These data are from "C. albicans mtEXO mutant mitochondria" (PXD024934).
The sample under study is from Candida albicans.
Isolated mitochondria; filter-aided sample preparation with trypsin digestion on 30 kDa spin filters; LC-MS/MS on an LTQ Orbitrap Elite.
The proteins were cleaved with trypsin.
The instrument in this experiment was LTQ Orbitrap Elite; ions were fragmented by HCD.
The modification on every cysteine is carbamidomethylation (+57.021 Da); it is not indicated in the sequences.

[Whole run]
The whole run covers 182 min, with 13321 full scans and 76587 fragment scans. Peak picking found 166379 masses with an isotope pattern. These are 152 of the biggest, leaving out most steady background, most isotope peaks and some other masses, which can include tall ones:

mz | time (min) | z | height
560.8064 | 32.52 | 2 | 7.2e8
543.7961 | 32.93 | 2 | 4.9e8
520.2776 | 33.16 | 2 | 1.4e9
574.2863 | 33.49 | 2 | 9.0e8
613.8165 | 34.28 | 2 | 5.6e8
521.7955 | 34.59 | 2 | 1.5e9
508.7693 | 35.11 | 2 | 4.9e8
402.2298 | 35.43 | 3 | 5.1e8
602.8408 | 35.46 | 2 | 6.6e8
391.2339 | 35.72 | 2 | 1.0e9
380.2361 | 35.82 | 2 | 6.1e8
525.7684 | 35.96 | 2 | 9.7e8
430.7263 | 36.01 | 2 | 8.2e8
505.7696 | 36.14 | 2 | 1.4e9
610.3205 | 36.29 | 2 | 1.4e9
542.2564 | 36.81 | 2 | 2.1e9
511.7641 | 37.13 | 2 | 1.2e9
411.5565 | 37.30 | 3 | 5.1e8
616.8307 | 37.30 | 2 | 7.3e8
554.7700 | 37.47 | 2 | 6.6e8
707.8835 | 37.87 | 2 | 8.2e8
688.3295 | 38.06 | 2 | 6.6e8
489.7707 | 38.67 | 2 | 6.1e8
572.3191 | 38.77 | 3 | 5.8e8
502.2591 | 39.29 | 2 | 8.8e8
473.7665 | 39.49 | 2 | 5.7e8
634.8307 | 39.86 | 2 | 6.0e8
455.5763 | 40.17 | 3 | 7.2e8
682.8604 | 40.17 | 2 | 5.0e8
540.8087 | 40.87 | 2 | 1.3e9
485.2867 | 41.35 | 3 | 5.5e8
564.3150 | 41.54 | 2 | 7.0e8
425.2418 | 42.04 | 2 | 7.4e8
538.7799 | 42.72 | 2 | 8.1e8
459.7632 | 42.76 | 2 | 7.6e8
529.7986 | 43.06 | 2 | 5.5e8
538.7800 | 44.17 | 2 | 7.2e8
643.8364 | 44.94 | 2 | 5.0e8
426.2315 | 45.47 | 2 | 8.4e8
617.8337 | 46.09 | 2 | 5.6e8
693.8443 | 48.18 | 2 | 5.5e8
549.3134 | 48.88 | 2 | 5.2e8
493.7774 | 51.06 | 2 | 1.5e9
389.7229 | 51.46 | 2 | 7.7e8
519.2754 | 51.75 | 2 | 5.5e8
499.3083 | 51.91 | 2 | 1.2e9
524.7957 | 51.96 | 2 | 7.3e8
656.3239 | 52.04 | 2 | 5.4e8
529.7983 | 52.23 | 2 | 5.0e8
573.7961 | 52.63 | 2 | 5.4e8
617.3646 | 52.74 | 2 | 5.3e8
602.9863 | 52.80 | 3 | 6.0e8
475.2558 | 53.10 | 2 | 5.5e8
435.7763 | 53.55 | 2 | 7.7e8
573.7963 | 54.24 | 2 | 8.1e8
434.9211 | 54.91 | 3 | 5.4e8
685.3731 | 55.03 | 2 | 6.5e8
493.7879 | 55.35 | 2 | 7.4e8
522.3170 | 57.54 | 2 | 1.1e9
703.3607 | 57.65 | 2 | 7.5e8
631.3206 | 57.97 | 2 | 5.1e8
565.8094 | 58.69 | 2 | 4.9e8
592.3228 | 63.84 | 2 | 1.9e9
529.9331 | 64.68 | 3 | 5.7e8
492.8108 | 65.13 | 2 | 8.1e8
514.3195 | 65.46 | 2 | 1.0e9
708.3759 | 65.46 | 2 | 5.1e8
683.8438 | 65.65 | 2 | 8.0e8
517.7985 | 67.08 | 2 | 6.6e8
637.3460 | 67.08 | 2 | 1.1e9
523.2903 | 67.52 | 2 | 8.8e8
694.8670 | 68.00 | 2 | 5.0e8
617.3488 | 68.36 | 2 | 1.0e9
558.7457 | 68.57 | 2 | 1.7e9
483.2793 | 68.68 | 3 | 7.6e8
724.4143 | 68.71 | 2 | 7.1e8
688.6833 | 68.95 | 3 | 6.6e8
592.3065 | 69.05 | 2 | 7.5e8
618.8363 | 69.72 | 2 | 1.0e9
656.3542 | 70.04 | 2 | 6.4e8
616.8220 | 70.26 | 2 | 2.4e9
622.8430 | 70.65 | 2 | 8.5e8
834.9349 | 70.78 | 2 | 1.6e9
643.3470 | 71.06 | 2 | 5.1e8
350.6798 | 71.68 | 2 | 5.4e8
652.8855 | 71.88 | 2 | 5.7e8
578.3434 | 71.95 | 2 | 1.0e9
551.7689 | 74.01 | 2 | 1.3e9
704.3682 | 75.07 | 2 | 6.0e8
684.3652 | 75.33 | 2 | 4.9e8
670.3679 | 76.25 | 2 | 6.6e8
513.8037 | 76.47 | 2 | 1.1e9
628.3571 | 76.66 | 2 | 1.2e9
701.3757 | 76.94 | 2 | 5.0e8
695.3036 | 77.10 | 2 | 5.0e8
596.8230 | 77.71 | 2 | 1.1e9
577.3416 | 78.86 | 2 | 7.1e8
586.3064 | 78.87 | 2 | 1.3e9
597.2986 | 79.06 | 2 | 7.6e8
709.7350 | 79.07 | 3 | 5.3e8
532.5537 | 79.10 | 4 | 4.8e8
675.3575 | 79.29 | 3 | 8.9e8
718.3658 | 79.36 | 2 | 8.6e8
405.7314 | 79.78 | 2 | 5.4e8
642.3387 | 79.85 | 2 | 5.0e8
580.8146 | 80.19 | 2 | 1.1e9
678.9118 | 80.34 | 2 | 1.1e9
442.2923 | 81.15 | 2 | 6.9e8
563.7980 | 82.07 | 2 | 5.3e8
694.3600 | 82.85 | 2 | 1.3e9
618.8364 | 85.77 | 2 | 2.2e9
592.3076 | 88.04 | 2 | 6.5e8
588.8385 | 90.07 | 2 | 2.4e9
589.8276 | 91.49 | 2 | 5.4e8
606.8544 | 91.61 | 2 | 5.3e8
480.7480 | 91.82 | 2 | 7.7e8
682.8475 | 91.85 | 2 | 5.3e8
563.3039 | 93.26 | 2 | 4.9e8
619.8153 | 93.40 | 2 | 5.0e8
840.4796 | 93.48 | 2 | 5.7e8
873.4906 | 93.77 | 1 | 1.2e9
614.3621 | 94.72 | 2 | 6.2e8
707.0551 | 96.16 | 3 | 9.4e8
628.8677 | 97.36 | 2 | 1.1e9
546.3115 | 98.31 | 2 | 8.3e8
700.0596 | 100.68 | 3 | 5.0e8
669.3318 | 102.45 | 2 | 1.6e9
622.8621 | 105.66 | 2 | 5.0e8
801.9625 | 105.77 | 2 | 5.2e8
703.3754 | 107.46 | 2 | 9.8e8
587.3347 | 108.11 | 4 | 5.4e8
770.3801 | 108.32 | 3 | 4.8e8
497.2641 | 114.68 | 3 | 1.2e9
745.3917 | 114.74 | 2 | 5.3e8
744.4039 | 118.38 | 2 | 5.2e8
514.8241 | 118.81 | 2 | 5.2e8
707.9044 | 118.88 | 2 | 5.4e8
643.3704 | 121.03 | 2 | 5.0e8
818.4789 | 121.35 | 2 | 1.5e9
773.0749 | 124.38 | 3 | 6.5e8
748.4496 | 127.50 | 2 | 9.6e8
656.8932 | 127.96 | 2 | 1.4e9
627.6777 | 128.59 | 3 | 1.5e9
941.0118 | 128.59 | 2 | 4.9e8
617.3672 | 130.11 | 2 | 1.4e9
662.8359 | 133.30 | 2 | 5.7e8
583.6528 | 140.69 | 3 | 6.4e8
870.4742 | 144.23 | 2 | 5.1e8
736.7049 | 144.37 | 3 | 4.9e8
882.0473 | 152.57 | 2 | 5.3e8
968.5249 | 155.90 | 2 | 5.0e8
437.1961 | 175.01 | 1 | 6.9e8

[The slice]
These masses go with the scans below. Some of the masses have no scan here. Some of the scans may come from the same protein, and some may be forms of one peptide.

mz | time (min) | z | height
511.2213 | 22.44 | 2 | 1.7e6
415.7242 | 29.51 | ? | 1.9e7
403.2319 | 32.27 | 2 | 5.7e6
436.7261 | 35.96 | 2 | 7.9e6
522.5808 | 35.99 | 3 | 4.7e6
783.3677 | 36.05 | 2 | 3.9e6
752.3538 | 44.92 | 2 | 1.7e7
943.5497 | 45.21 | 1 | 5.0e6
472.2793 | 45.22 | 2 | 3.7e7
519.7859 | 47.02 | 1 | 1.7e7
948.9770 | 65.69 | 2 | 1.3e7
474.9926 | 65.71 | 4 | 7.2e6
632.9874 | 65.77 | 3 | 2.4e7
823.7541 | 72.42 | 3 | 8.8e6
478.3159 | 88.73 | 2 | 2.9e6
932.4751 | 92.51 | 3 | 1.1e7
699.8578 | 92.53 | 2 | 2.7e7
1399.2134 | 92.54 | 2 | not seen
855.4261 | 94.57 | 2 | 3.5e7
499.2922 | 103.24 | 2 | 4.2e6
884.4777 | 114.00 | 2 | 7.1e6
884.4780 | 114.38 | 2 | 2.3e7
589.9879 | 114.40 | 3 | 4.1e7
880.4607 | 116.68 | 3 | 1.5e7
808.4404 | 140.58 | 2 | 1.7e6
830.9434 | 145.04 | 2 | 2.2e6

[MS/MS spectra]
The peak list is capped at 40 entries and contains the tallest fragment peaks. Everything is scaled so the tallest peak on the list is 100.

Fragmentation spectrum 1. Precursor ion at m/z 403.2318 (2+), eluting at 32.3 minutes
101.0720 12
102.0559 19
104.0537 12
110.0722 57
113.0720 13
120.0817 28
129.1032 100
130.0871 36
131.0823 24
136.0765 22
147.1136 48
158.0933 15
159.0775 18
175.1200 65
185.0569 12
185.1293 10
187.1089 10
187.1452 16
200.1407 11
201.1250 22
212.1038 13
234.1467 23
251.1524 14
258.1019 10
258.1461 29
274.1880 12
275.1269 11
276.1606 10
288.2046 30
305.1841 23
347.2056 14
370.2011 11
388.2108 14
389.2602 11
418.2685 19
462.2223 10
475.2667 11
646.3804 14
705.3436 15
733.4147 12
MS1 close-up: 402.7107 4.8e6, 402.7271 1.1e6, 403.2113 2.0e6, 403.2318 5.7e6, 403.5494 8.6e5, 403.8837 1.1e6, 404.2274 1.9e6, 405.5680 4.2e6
Putative peptide: ASDILASK selected as M+1
Est. probability: 0.99
Alternatives: none close
From: Band 7 domain-containing protein (SLP3, A0A1D8PTU3)
Interpreted peaks: y1-H2O at 129.1032, y1 at 147.1136, y1-NH3 at 130.0871, a2 at 131.0823, y2 at 234.1467, y3 at 305.1841, y4-NH3++ at 201.1250, y4 at 418.2685, b2 at 159.0775, y6 at 646.3804, y7 at 733.4147

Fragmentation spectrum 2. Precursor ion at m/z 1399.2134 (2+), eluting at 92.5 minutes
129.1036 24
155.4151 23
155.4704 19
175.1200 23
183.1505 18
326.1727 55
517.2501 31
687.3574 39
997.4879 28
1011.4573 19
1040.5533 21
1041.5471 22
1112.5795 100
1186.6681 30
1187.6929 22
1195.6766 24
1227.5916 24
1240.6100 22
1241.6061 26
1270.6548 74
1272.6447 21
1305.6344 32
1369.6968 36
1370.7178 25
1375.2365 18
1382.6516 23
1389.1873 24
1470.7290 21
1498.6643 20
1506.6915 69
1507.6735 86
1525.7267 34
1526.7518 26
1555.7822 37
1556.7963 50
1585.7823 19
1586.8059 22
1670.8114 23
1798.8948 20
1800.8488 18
Putative peptide: GKPLDLEEDKDWVGTPQSIGINNNR selected as M+2
Est. probability: 0.90
Alternatives: none close
From: Band 7 domain-containing protein (SLP3, A0A1D8PTU3)
Interpreted peaks: y10 at 1112.5795, y12 at 1270.6548, internal PLD at 326.1727, y14 iso1 at 1556.7963, y6 at 687.3574, y14 at 1555.7822, y13 at 1369.6968, b13 at 1525.7267, y23++ at 1305.6344, y4 at 517.2501, b9 at 997.4879, b11 iso1 at 1241.6061, precursor-H2O++ at 1389.1873, y15 at 1670.8114, y1 at 175.1200, b11 at 1240.6100, y16 at 1798.8948

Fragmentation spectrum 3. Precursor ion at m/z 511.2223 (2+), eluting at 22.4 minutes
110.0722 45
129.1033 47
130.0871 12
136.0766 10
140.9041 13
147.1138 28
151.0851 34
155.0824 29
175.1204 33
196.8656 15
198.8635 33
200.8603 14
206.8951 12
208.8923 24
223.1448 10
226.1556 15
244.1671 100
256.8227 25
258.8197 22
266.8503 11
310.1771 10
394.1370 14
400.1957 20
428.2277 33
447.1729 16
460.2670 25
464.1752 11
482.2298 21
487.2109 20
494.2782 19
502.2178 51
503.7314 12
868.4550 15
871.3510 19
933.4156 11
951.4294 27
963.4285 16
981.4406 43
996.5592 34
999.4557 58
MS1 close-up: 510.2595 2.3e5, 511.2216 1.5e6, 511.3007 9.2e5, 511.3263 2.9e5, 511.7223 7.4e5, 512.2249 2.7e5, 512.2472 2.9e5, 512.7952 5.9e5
Putative peptide: no confident match

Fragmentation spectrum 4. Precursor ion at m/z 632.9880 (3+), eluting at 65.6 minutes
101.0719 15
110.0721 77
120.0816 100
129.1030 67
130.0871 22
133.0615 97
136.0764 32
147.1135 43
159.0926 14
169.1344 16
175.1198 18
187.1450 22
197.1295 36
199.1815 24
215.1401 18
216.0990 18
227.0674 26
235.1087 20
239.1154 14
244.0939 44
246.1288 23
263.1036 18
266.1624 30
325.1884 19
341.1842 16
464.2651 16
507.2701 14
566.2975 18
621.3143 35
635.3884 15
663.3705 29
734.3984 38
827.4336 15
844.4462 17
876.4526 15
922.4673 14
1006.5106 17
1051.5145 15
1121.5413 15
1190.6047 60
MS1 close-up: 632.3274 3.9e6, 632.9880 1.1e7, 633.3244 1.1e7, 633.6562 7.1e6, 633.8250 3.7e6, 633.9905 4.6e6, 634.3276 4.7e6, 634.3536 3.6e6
Putative peptide: DQPTHKPEMVLNNFAR
Est. probability: 0.90
Alternatives: none close
From: Band 7 domain-containing protein (SLP3, A0A1D8PTU3)
Interpreted peaks: imm(F) at 120.0816, imm(H) at 110.0721, y10 at 1190.6047, b2 at 244.0939, y6 at 734.3984, y5 at 621.3143, b2-NH3 at 227.0674, y1 at 175.1198, a2 at 216.0990, internal PTHK at 464.2651, imm(Q) at 101.0719, y14++ at 827.4336, y4 at 507.2701

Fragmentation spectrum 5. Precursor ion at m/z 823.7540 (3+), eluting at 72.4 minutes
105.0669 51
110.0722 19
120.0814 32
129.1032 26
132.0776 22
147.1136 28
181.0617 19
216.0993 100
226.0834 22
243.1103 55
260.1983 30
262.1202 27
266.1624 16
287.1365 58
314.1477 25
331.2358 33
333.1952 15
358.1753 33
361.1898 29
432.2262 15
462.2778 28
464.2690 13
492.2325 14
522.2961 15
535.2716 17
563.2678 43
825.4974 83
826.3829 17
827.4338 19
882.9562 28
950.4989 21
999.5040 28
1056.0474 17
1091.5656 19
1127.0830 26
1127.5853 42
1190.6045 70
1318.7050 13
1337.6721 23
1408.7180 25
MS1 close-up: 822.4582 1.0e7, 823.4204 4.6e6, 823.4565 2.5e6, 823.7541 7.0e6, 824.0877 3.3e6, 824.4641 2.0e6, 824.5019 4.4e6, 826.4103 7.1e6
Putative peptide: SQAAITDQPTHKPEMVLNNFAR selected as M+1
Est. probability: 0.90
Alternatives: none close
From: Band 7 domain-containing protein (SLP3, A0A1D8PTU3)
Interpreted peaks: b2 at 216.0993, y10 at 1190.6045, b3 at 287.1365, y20++ iso1 at 1127.5853, b4 at 358.1753, imm(F) at 120.0814, y15-NH3++ at 882.9562, y17++ at 999.5040, y20++ at 1127.0830, imm(H) at 110.0722, y19++ at 1091.5656, y14++ at 827.4338, y18++ at 1056.0474, y11 at 1318.7050

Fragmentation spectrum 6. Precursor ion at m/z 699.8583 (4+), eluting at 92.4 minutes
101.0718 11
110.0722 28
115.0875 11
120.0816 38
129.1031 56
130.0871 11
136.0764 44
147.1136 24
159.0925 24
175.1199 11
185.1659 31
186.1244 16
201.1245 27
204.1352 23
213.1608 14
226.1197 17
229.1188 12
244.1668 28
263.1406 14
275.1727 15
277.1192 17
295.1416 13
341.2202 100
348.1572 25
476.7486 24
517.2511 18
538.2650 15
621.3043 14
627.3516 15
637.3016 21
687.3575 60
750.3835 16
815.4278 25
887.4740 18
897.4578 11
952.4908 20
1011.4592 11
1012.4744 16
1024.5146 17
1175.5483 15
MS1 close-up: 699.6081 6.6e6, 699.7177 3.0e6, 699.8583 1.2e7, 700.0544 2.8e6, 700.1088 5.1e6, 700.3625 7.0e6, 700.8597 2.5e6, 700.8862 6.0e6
Putative peptide: GKPLDLEEDKDWVGTPQSIGINNNR selected as M+1
Est. probability: 0.60
Alternatives: none close
From: Band 7 domain-containing protein (SLP3, A0A1D8PTU3), if the peptide is right
Interpreted peaks: y6 at 687.3575, imm(W) at 159.0925, y8 at 887.4740, y4 at 517.2511, b2 at 186.1244, y1 at 175.1199, imm(Q) at 101.0718

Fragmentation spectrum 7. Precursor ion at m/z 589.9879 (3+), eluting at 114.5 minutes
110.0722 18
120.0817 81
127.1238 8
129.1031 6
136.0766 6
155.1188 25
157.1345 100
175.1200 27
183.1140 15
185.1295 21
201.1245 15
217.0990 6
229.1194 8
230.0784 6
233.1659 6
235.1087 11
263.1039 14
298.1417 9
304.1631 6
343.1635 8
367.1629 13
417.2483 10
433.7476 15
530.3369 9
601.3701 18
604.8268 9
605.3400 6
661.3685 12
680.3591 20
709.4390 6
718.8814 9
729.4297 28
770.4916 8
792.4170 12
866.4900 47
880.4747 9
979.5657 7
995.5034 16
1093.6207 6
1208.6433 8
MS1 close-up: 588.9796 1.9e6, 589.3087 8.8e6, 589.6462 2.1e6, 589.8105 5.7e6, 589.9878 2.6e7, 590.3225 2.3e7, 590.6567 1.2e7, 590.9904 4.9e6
Putative peptide: AIFDIDNIHQAIIER
Est. probability: 0.99
Alternatives: none close
From: Band 7 domain-containing protein (SLP3, A0A1D8PTU3)
Interpreted peaks: a2 at 157.1345, imm(F) at 120.0817, y7 at 866.4900, y6 at 729.4297, y1 at 175.1200, b2 at 185.1295, imm(H) at 110.0722, y5 at 601.3701, internal DI-CO at 201.1245, y7++ at 433.7476, internal FD at 263.1039, y13++ at 792.4170, y11++ at 661.3685, internal FD-CO at 235.1087, y3 at 417.2483, y4 at 530.3369, y12++ at 718.8814, y10++ at 604.8268, internal DI at 229.1194, internal IDN at 343.1635, y10 at 1208.6433, y8 at 979.5657, y9 at 1093.6207, internal DN at 230.0784, y2 at 304.1631

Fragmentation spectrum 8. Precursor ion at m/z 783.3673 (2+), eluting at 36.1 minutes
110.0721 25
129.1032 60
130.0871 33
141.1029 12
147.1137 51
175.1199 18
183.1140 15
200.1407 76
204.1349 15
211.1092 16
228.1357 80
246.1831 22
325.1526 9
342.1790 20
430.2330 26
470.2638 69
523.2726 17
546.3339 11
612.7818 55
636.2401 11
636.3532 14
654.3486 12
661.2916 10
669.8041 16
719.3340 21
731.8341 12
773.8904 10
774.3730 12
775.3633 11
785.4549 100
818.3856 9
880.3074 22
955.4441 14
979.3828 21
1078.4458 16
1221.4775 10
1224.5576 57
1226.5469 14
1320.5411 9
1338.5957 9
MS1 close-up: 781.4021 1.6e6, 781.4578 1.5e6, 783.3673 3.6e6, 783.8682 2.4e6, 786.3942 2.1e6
Putative peptide: NLNPGDHNDEDVVK
Est. probability: 0.99
Alternatives: none close
From: mRNA 3'-end-processing protein RNA14 (RNA14, Q5AM44)
Interpreted peaks: b2 at 228.1357, a2 at 200.1407, y1-H2O at 129.1032, y11 at 1224.5576, y11++ at 612.7818, y1 at 147.1137, y1-NH3 at 130.0871, imm(H) at 110.0721, y2 at 246.1831, b3 at 342.1790, y12++ at 669.8041, b2-NH3 at 211.1092, y8 at 955.4441, internal PGDHND at 636.2401, b11 at 1221.4775, y12-NH3++ at 661.2916, b3-NH3 at 325.1526, y12 at 1338.5957, y7 at 818.3856, b12 at 1320.5411

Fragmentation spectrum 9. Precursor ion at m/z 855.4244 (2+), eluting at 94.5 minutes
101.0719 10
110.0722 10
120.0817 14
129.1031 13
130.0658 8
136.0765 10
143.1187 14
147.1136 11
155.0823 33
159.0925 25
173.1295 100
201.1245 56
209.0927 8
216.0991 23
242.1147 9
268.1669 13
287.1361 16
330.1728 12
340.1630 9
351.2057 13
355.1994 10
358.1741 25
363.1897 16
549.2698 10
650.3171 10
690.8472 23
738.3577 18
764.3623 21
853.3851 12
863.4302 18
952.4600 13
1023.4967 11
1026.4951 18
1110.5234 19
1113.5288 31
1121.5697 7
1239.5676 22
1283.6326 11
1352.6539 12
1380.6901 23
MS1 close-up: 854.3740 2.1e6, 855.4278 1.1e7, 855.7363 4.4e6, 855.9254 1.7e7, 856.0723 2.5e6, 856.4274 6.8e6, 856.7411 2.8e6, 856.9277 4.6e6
Putative peptide: TVEPGLSYVNTWSEK
Est. probability: 0.99
Alternatives: none close
From: Band 7 domain-containing protein (SLP3, A0A1D8PTU3)
Interpreted peaks: a2 at 173.1295, b2 at 201.1245, internal PG at 155.0823, y9 at 1113.5288, imm(W) at 159.0925, internal NT at 216.0991, y12 at 1380.6901, y12++ at 690.8472, y6 at 764.3623, y7 at 863.4302, y8 at 1026.4951, y3 at 363.1897, internal PGL at 268.1669, y1-H2O at 129.1031, y11 at 1283.6326, y1 at 147.1136, y4 at 549.2698, internal PGLS at 355.1994, y5 at 650.3171, imm(Y) at 136.0765

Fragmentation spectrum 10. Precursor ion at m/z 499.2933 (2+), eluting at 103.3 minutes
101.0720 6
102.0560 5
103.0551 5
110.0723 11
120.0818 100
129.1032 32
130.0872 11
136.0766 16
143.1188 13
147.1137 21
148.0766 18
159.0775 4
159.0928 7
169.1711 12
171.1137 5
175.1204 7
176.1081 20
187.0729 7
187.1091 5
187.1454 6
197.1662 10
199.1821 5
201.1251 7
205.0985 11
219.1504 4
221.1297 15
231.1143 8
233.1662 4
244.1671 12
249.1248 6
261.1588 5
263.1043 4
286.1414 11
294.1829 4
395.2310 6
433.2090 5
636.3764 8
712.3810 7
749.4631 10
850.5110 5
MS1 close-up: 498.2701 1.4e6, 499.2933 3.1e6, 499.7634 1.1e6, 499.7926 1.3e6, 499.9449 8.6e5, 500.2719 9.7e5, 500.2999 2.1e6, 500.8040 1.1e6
Putative peptide: FTLLQTFK
Est. probability: 0.99
Alternatives: none close
From: Utp4p (UTP4, A0A1D8PJD3)
Interpreted peaks: imm(F) at 120.0818, y1-H2O at 129.1032, y1 at 147.1137, a2 at 221.1297, y1-NH3 at 130.0872, y6 at 749.4631, y5 at 636.3764, b2-H2O at 231.1143, y3 at 395.2310, imm(Q) at 101.0720, b2 at 249.1248, y7 at 850.5110, y2 at 294.1829

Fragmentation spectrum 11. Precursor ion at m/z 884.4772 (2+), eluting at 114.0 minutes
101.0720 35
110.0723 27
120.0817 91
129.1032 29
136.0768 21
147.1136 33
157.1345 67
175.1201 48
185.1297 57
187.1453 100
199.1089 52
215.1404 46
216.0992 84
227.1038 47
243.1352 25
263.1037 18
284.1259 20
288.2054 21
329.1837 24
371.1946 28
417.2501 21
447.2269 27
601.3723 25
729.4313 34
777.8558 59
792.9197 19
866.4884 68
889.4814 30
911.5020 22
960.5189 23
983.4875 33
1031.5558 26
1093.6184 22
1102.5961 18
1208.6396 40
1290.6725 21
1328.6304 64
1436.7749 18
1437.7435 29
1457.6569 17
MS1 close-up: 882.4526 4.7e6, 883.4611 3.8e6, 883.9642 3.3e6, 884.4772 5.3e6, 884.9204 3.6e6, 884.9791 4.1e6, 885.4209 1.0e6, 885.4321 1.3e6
The same neutral mass as scan 7, at another charge and at about the same time. Recurring here: that scan's b2, y1, y3, y5, y6, y7, y9 and y10.
Putative peptide: AIFDIDNIHQAIIER
Est. probability: 0.99
Alternatives: none close
From: Band 7 domain-containing protein (SLP3, A0A1D8PTU3)
Interpreted peaks: imm(F) at 120.0817, y7 at 866.4884, a2 at 157.1345, b2 at 185.1297, y1 at 175.1201, y10 at 1208.6396, imm(Q) at 101.0720, y6 at 729.4313, b4 at 447.2269, imm(H) at 110.0723, y5 at 601.3723, y9 at 1093.6184, y3 at 417.2501, y12 at 1436.7749

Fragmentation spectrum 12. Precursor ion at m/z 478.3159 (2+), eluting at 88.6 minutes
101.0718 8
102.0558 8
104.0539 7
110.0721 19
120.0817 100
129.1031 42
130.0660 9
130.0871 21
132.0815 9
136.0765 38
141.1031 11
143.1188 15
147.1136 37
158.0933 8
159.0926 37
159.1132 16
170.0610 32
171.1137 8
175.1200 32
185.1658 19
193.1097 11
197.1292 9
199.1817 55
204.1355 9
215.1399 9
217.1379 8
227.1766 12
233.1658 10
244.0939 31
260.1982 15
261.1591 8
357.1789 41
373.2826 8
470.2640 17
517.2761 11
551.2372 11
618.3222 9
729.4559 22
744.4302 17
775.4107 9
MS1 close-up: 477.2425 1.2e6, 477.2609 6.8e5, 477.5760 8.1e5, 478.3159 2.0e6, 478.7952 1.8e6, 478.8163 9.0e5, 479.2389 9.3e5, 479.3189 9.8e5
Putative peptide: LIDQLIIK
Est. probability: 0.99
Alternatives: none close
From: mRNA 3'-end-processing protein RNA14 (RNA14, Q5AM44)
Interpreted peaks: a2 at 199.1817, y1-H2O at 129.1031, internal IDQ at 357.1789, y1 at 147.1136, y6 at 729.4559, y1-NH3 at 130.0871, b4 at 470.2640, y2 at 260.1982, b2 at 227.1766, imm(Q) at 101.0718, y3 at 373.2826

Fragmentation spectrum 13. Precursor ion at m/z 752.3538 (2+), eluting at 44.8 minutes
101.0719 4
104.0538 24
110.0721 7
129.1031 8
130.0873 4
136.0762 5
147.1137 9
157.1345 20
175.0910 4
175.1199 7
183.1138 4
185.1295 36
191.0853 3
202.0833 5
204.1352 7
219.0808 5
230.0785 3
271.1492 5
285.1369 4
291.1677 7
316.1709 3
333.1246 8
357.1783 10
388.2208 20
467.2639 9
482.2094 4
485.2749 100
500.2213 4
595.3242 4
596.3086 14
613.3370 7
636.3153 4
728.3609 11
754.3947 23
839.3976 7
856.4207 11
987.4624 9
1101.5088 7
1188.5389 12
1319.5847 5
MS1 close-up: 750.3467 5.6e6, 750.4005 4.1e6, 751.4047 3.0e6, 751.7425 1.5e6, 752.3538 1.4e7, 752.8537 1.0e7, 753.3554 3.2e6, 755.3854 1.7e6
Putative peptide: IAMSNMQDQPPSGK
Est. probability: 0.99
Alternatives: none close
From: Band 7 domain-containing protein (SLP3, A0A1D8PTU3)
Interpreted peaks: y5 at 485.2749, b2 at 185.1295, imm(M) at 104.0538, y4 at 388.2208, a2 at 157.1345, y6-NH3 at 596.3086, y11 at 1188.5389, y8 at 856.4207, y7 at 728.3609, y9 at 987.4624, y1 at 147.1137, y5-H2O at 467.2639, internal MSN at 333.1246, y1-H2O at 129.1031, y8-NH3 at 839.3976, y2 at 204.1352, y3 at 291.1677, y6 at 613.3370, y10 at 1101.5088, internal SN at 202.0833, internal MS at 219.0808, y12 at 1319.5847, y6-H2O at 595.3242, y1-NH3 at 130.0873, b5-NH3 at 500.2213, imm(Q) at 101.0719, internal MS-CO at 191.0853, b3 at 316.1709

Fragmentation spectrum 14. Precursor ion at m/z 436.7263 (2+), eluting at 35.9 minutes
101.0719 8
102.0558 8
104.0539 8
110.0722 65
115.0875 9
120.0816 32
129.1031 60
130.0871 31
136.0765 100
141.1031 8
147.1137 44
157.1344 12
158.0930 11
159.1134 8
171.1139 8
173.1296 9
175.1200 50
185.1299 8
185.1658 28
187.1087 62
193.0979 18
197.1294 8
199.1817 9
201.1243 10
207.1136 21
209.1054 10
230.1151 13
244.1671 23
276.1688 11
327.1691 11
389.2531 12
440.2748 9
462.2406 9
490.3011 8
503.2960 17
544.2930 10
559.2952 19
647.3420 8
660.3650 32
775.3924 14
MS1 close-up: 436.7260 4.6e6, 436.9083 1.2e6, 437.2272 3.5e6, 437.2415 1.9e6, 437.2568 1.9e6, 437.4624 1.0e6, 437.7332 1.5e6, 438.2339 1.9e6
Putative peptide: no peptide assigned

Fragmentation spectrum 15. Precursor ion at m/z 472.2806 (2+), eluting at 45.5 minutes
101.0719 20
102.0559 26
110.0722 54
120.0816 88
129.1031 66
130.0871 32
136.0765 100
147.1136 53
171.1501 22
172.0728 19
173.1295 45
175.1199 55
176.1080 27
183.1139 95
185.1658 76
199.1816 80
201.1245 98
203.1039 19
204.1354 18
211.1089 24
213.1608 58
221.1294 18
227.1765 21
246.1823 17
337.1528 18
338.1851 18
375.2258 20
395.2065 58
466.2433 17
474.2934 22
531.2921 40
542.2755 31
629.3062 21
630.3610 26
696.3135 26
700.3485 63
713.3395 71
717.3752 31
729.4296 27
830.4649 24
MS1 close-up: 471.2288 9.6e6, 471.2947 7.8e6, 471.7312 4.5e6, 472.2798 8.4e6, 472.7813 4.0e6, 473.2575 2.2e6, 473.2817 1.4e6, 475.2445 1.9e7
Putative peptide: ILQDVVEK
Est. probability: 0.98
Alternatives: none close
From: Band 7 domain-containing protein (SLP3, A0A1D8PTU3)
Interpreted peaks: a2 at 199.1816, y1-H2O at 129.1031, y6-NH3 at 700.3485, y1 at 147.1136, y1-NH3 at 130.0871, y6 at 717.3752, imm(E) at 102.0559, y7 at 830.4649, y4 at 474.2934, b2 at 227.1765, y3 at 375.2258, imm(Q) at 101.0719

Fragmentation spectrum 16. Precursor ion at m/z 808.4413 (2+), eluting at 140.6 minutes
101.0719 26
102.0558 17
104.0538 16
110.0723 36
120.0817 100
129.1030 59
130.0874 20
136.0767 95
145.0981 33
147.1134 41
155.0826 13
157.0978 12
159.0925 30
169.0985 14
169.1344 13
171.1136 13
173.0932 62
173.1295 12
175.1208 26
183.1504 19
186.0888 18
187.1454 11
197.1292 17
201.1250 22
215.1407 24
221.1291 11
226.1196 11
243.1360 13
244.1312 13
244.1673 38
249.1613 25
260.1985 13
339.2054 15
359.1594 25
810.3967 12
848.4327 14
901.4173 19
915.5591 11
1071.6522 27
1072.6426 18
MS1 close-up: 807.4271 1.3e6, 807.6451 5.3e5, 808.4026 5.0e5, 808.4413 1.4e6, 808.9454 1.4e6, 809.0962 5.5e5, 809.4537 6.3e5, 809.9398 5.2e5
Putative peptide: TAADWGVNVESILIK
Est. probability: 0.99
Alternatives: none close
From: Band 7 domain-containing protein (SLP3, A0A1D8PTU3)
Interpreted peaks: b2 at 173.0932, y1-H2O at 129.1030, y1 at 147.1134, a2 at 145.0981, imm(W) at 159.0925, y10 at 1071.6522, b4 at 359.1594, y1-NH3 at 130.0874, imm(E) at 102.0558, b3 at 244.1312, b2-H2O at 155.0826, y2 at 260.1985, b3-H2O at 226.1196, y8 at 915.5591

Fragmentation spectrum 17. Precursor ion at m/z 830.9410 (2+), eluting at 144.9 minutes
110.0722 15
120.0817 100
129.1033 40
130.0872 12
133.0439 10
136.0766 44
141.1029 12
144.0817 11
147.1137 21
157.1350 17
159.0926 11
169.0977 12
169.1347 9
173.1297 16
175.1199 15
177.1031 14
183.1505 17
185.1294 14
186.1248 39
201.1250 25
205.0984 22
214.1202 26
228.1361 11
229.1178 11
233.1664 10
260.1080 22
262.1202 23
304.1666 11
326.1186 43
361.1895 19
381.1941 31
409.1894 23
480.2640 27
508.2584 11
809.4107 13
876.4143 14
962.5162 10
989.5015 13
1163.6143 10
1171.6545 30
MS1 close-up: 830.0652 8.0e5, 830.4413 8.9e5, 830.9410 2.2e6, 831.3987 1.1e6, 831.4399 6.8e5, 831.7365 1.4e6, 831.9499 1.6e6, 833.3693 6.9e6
Putative peptide: not identified

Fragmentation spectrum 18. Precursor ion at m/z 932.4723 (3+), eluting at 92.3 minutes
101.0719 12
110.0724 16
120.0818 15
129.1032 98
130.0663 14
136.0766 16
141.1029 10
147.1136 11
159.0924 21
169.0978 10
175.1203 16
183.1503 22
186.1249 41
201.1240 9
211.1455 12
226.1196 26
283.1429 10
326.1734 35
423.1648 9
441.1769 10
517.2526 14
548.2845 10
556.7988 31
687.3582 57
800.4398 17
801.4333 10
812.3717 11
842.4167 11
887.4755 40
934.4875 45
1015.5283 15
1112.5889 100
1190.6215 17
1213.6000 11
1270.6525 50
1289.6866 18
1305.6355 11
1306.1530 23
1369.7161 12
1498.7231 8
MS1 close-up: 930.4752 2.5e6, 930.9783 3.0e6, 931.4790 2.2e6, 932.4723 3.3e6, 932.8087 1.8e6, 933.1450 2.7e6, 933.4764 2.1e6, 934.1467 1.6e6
Putative peptide: GKPLDLEEDKDWVGTPQSIGINNNR
Est. probability: 0.90
Alternatives: none close
From: Band 7 domain-containing protein (SLP3, A0A1D8PTU3)
Interpreted peaks: y10 at 1112.5889, y6 at 687.3582, y12 at 1270.6525, b2 at 186.1249, y8 at 887.4755, internal PLD at 326.1734, y10++ at 556.7988, internal PQ at 226.1196, internal PL-CO at 183.1503, imm(W) at 159.0924, y7 at 800.4398, y1 at 175.1203, y9 at 1015.5283, y4 at 517.2526, y13 at 1369.7161, internal PL at 211.1455, imm(Q) at 101.0719, b15++ at 842.4167, y23++ at 1305.6355, y10-NH3++ at 548.2845, b2-NH3 at 169.0978, internal SI at 201.1240

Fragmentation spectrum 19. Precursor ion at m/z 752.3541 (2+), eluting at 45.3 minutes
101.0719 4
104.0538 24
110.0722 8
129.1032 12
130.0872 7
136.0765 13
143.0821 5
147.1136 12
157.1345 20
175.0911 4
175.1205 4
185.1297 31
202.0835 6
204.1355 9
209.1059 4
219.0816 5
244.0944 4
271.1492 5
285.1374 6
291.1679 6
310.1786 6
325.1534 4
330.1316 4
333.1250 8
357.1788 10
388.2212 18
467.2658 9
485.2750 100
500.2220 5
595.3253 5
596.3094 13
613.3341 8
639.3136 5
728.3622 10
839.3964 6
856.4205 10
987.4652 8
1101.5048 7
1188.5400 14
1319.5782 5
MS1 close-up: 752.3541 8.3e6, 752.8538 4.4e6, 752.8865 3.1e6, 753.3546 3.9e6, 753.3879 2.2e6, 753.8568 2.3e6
Same precursor as scan 13. Shared peaks include scan 13's y5, y6, y7, y8, y9, y10, y11 and y12.
Putative peptide: IAMSNMQDQPPSGK
Est. probability: 0.99
Alternatives: none close
From: Band 7 domain-containing protein (SLP3, A0A1D8PTU3)
Interpreted peaks: y5 at 485.2750, b2 at 185.1297, imm(M) at 104.0538, a2 at 157.1345, y4 at 388.2212, y11 at 1188.5400, y6-NH3 at 596.3094, y1 at 147.1136, y1-H2O at 129.1032, y8 at 856.4205, y7 at 728.3622, y2 at 204.1355, y5-H2O at 467.2658, internal MSN at 333.1250, y9 at 987.4652, y6 at 613.3341, y10 at 1101.5048, y1-NH3 at 130.0872, y8-NH3 at 839.3964, y3 at 291.1679, internal SN at 202.0835, y12 at 1319.5782, y6-H2O at 595.3253, b5-NH3 at 500.2220, internal MS at 219.0816, imm(Q) at 101.0719, internal QD at 244.0944

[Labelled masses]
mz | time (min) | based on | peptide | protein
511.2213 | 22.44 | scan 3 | unknown | -
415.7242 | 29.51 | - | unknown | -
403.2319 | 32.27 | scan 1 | ASDILASK selected as M+1 | SLP3
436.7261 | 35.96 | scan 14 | unknown | -
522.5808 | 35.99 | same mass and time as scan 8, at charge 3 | NLNPGDHNDEDVVK | RNA14
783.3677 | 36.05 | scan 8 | NLNPGDHNDEDVVK | RNA14
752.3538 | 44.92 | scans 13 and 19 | IAMSNMQDQPPSGK | SLP3
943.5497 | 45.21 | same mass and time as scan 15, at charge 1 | ILQDVVEK | SLP3
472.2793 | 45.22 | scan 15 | ILQDVVEK | SLP3
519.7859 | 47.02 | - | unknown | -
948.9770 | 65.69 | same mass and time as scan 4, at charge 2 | DQPTHKPEMVLNNFAR | SLP3
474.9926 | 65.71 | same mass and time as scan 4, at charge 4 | DQPTHKPEMVLNNFAR | SLP3
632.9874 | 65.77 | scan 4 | DQPTHKPEMVLNNFAR | SLP3
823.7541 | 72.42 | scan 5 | SQAAITDQPTHKPEMVLNNFAR selected as M+1 | SLP3
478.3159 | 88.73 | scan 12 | LIDQLIIK | RNA14
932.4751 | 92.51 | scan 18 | GKPLDLEEDKDWVGTPQSIGINNNR | SLP3
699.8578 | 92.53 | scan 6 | GKPLDLEEDKDWVGTPQSIGINNNR selected as M+1 (uncertain) | SLP3, if the peptide is right
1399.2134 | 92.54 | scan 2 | GKPLDLEEDKDWVGTPQSIGINNNR selected as M+2 | SLP3
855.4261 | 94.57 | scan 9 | TVEPGLSYVNTWSEK | SLP3
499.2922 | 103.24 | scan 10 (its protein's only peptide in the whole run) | FTLLQTFK | UTP4 (rests on one peptide)
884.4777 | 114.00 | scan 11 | AIFDIDNIHQAIIER | SLP3
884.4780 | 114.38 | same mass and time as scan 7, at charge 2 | AIFDIDNIHQAIIER | SLP3
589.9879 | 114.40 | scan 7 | AIFDIDNIHQAIIER | SLP3
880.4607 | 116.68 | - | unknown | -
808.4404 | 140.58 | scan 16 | TAADWGVNVESILIK | SLP3
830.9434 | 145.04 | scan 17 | unknown | -

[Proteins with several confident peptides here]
- Scans 1, 2, 4, 5, 7, 9, 11, 13, 15, 16, 18 and 19: 9 peptides of Band 7 domain-containing protein (SLP3, A0A1D8PTU3). These scans cover residues 20-41, 96-110, 152-166, 179-186, 201-215, 257-264 and 298-336 of its 350 residues. Scan 6 may belong here too.
- Scans 8 and 12: 2 peptides of mRNA 3'-end-processing protein RNA14 (RNA14, Q5AM44). These scans cover residues 36-43 and 236-249 of its 791 residues.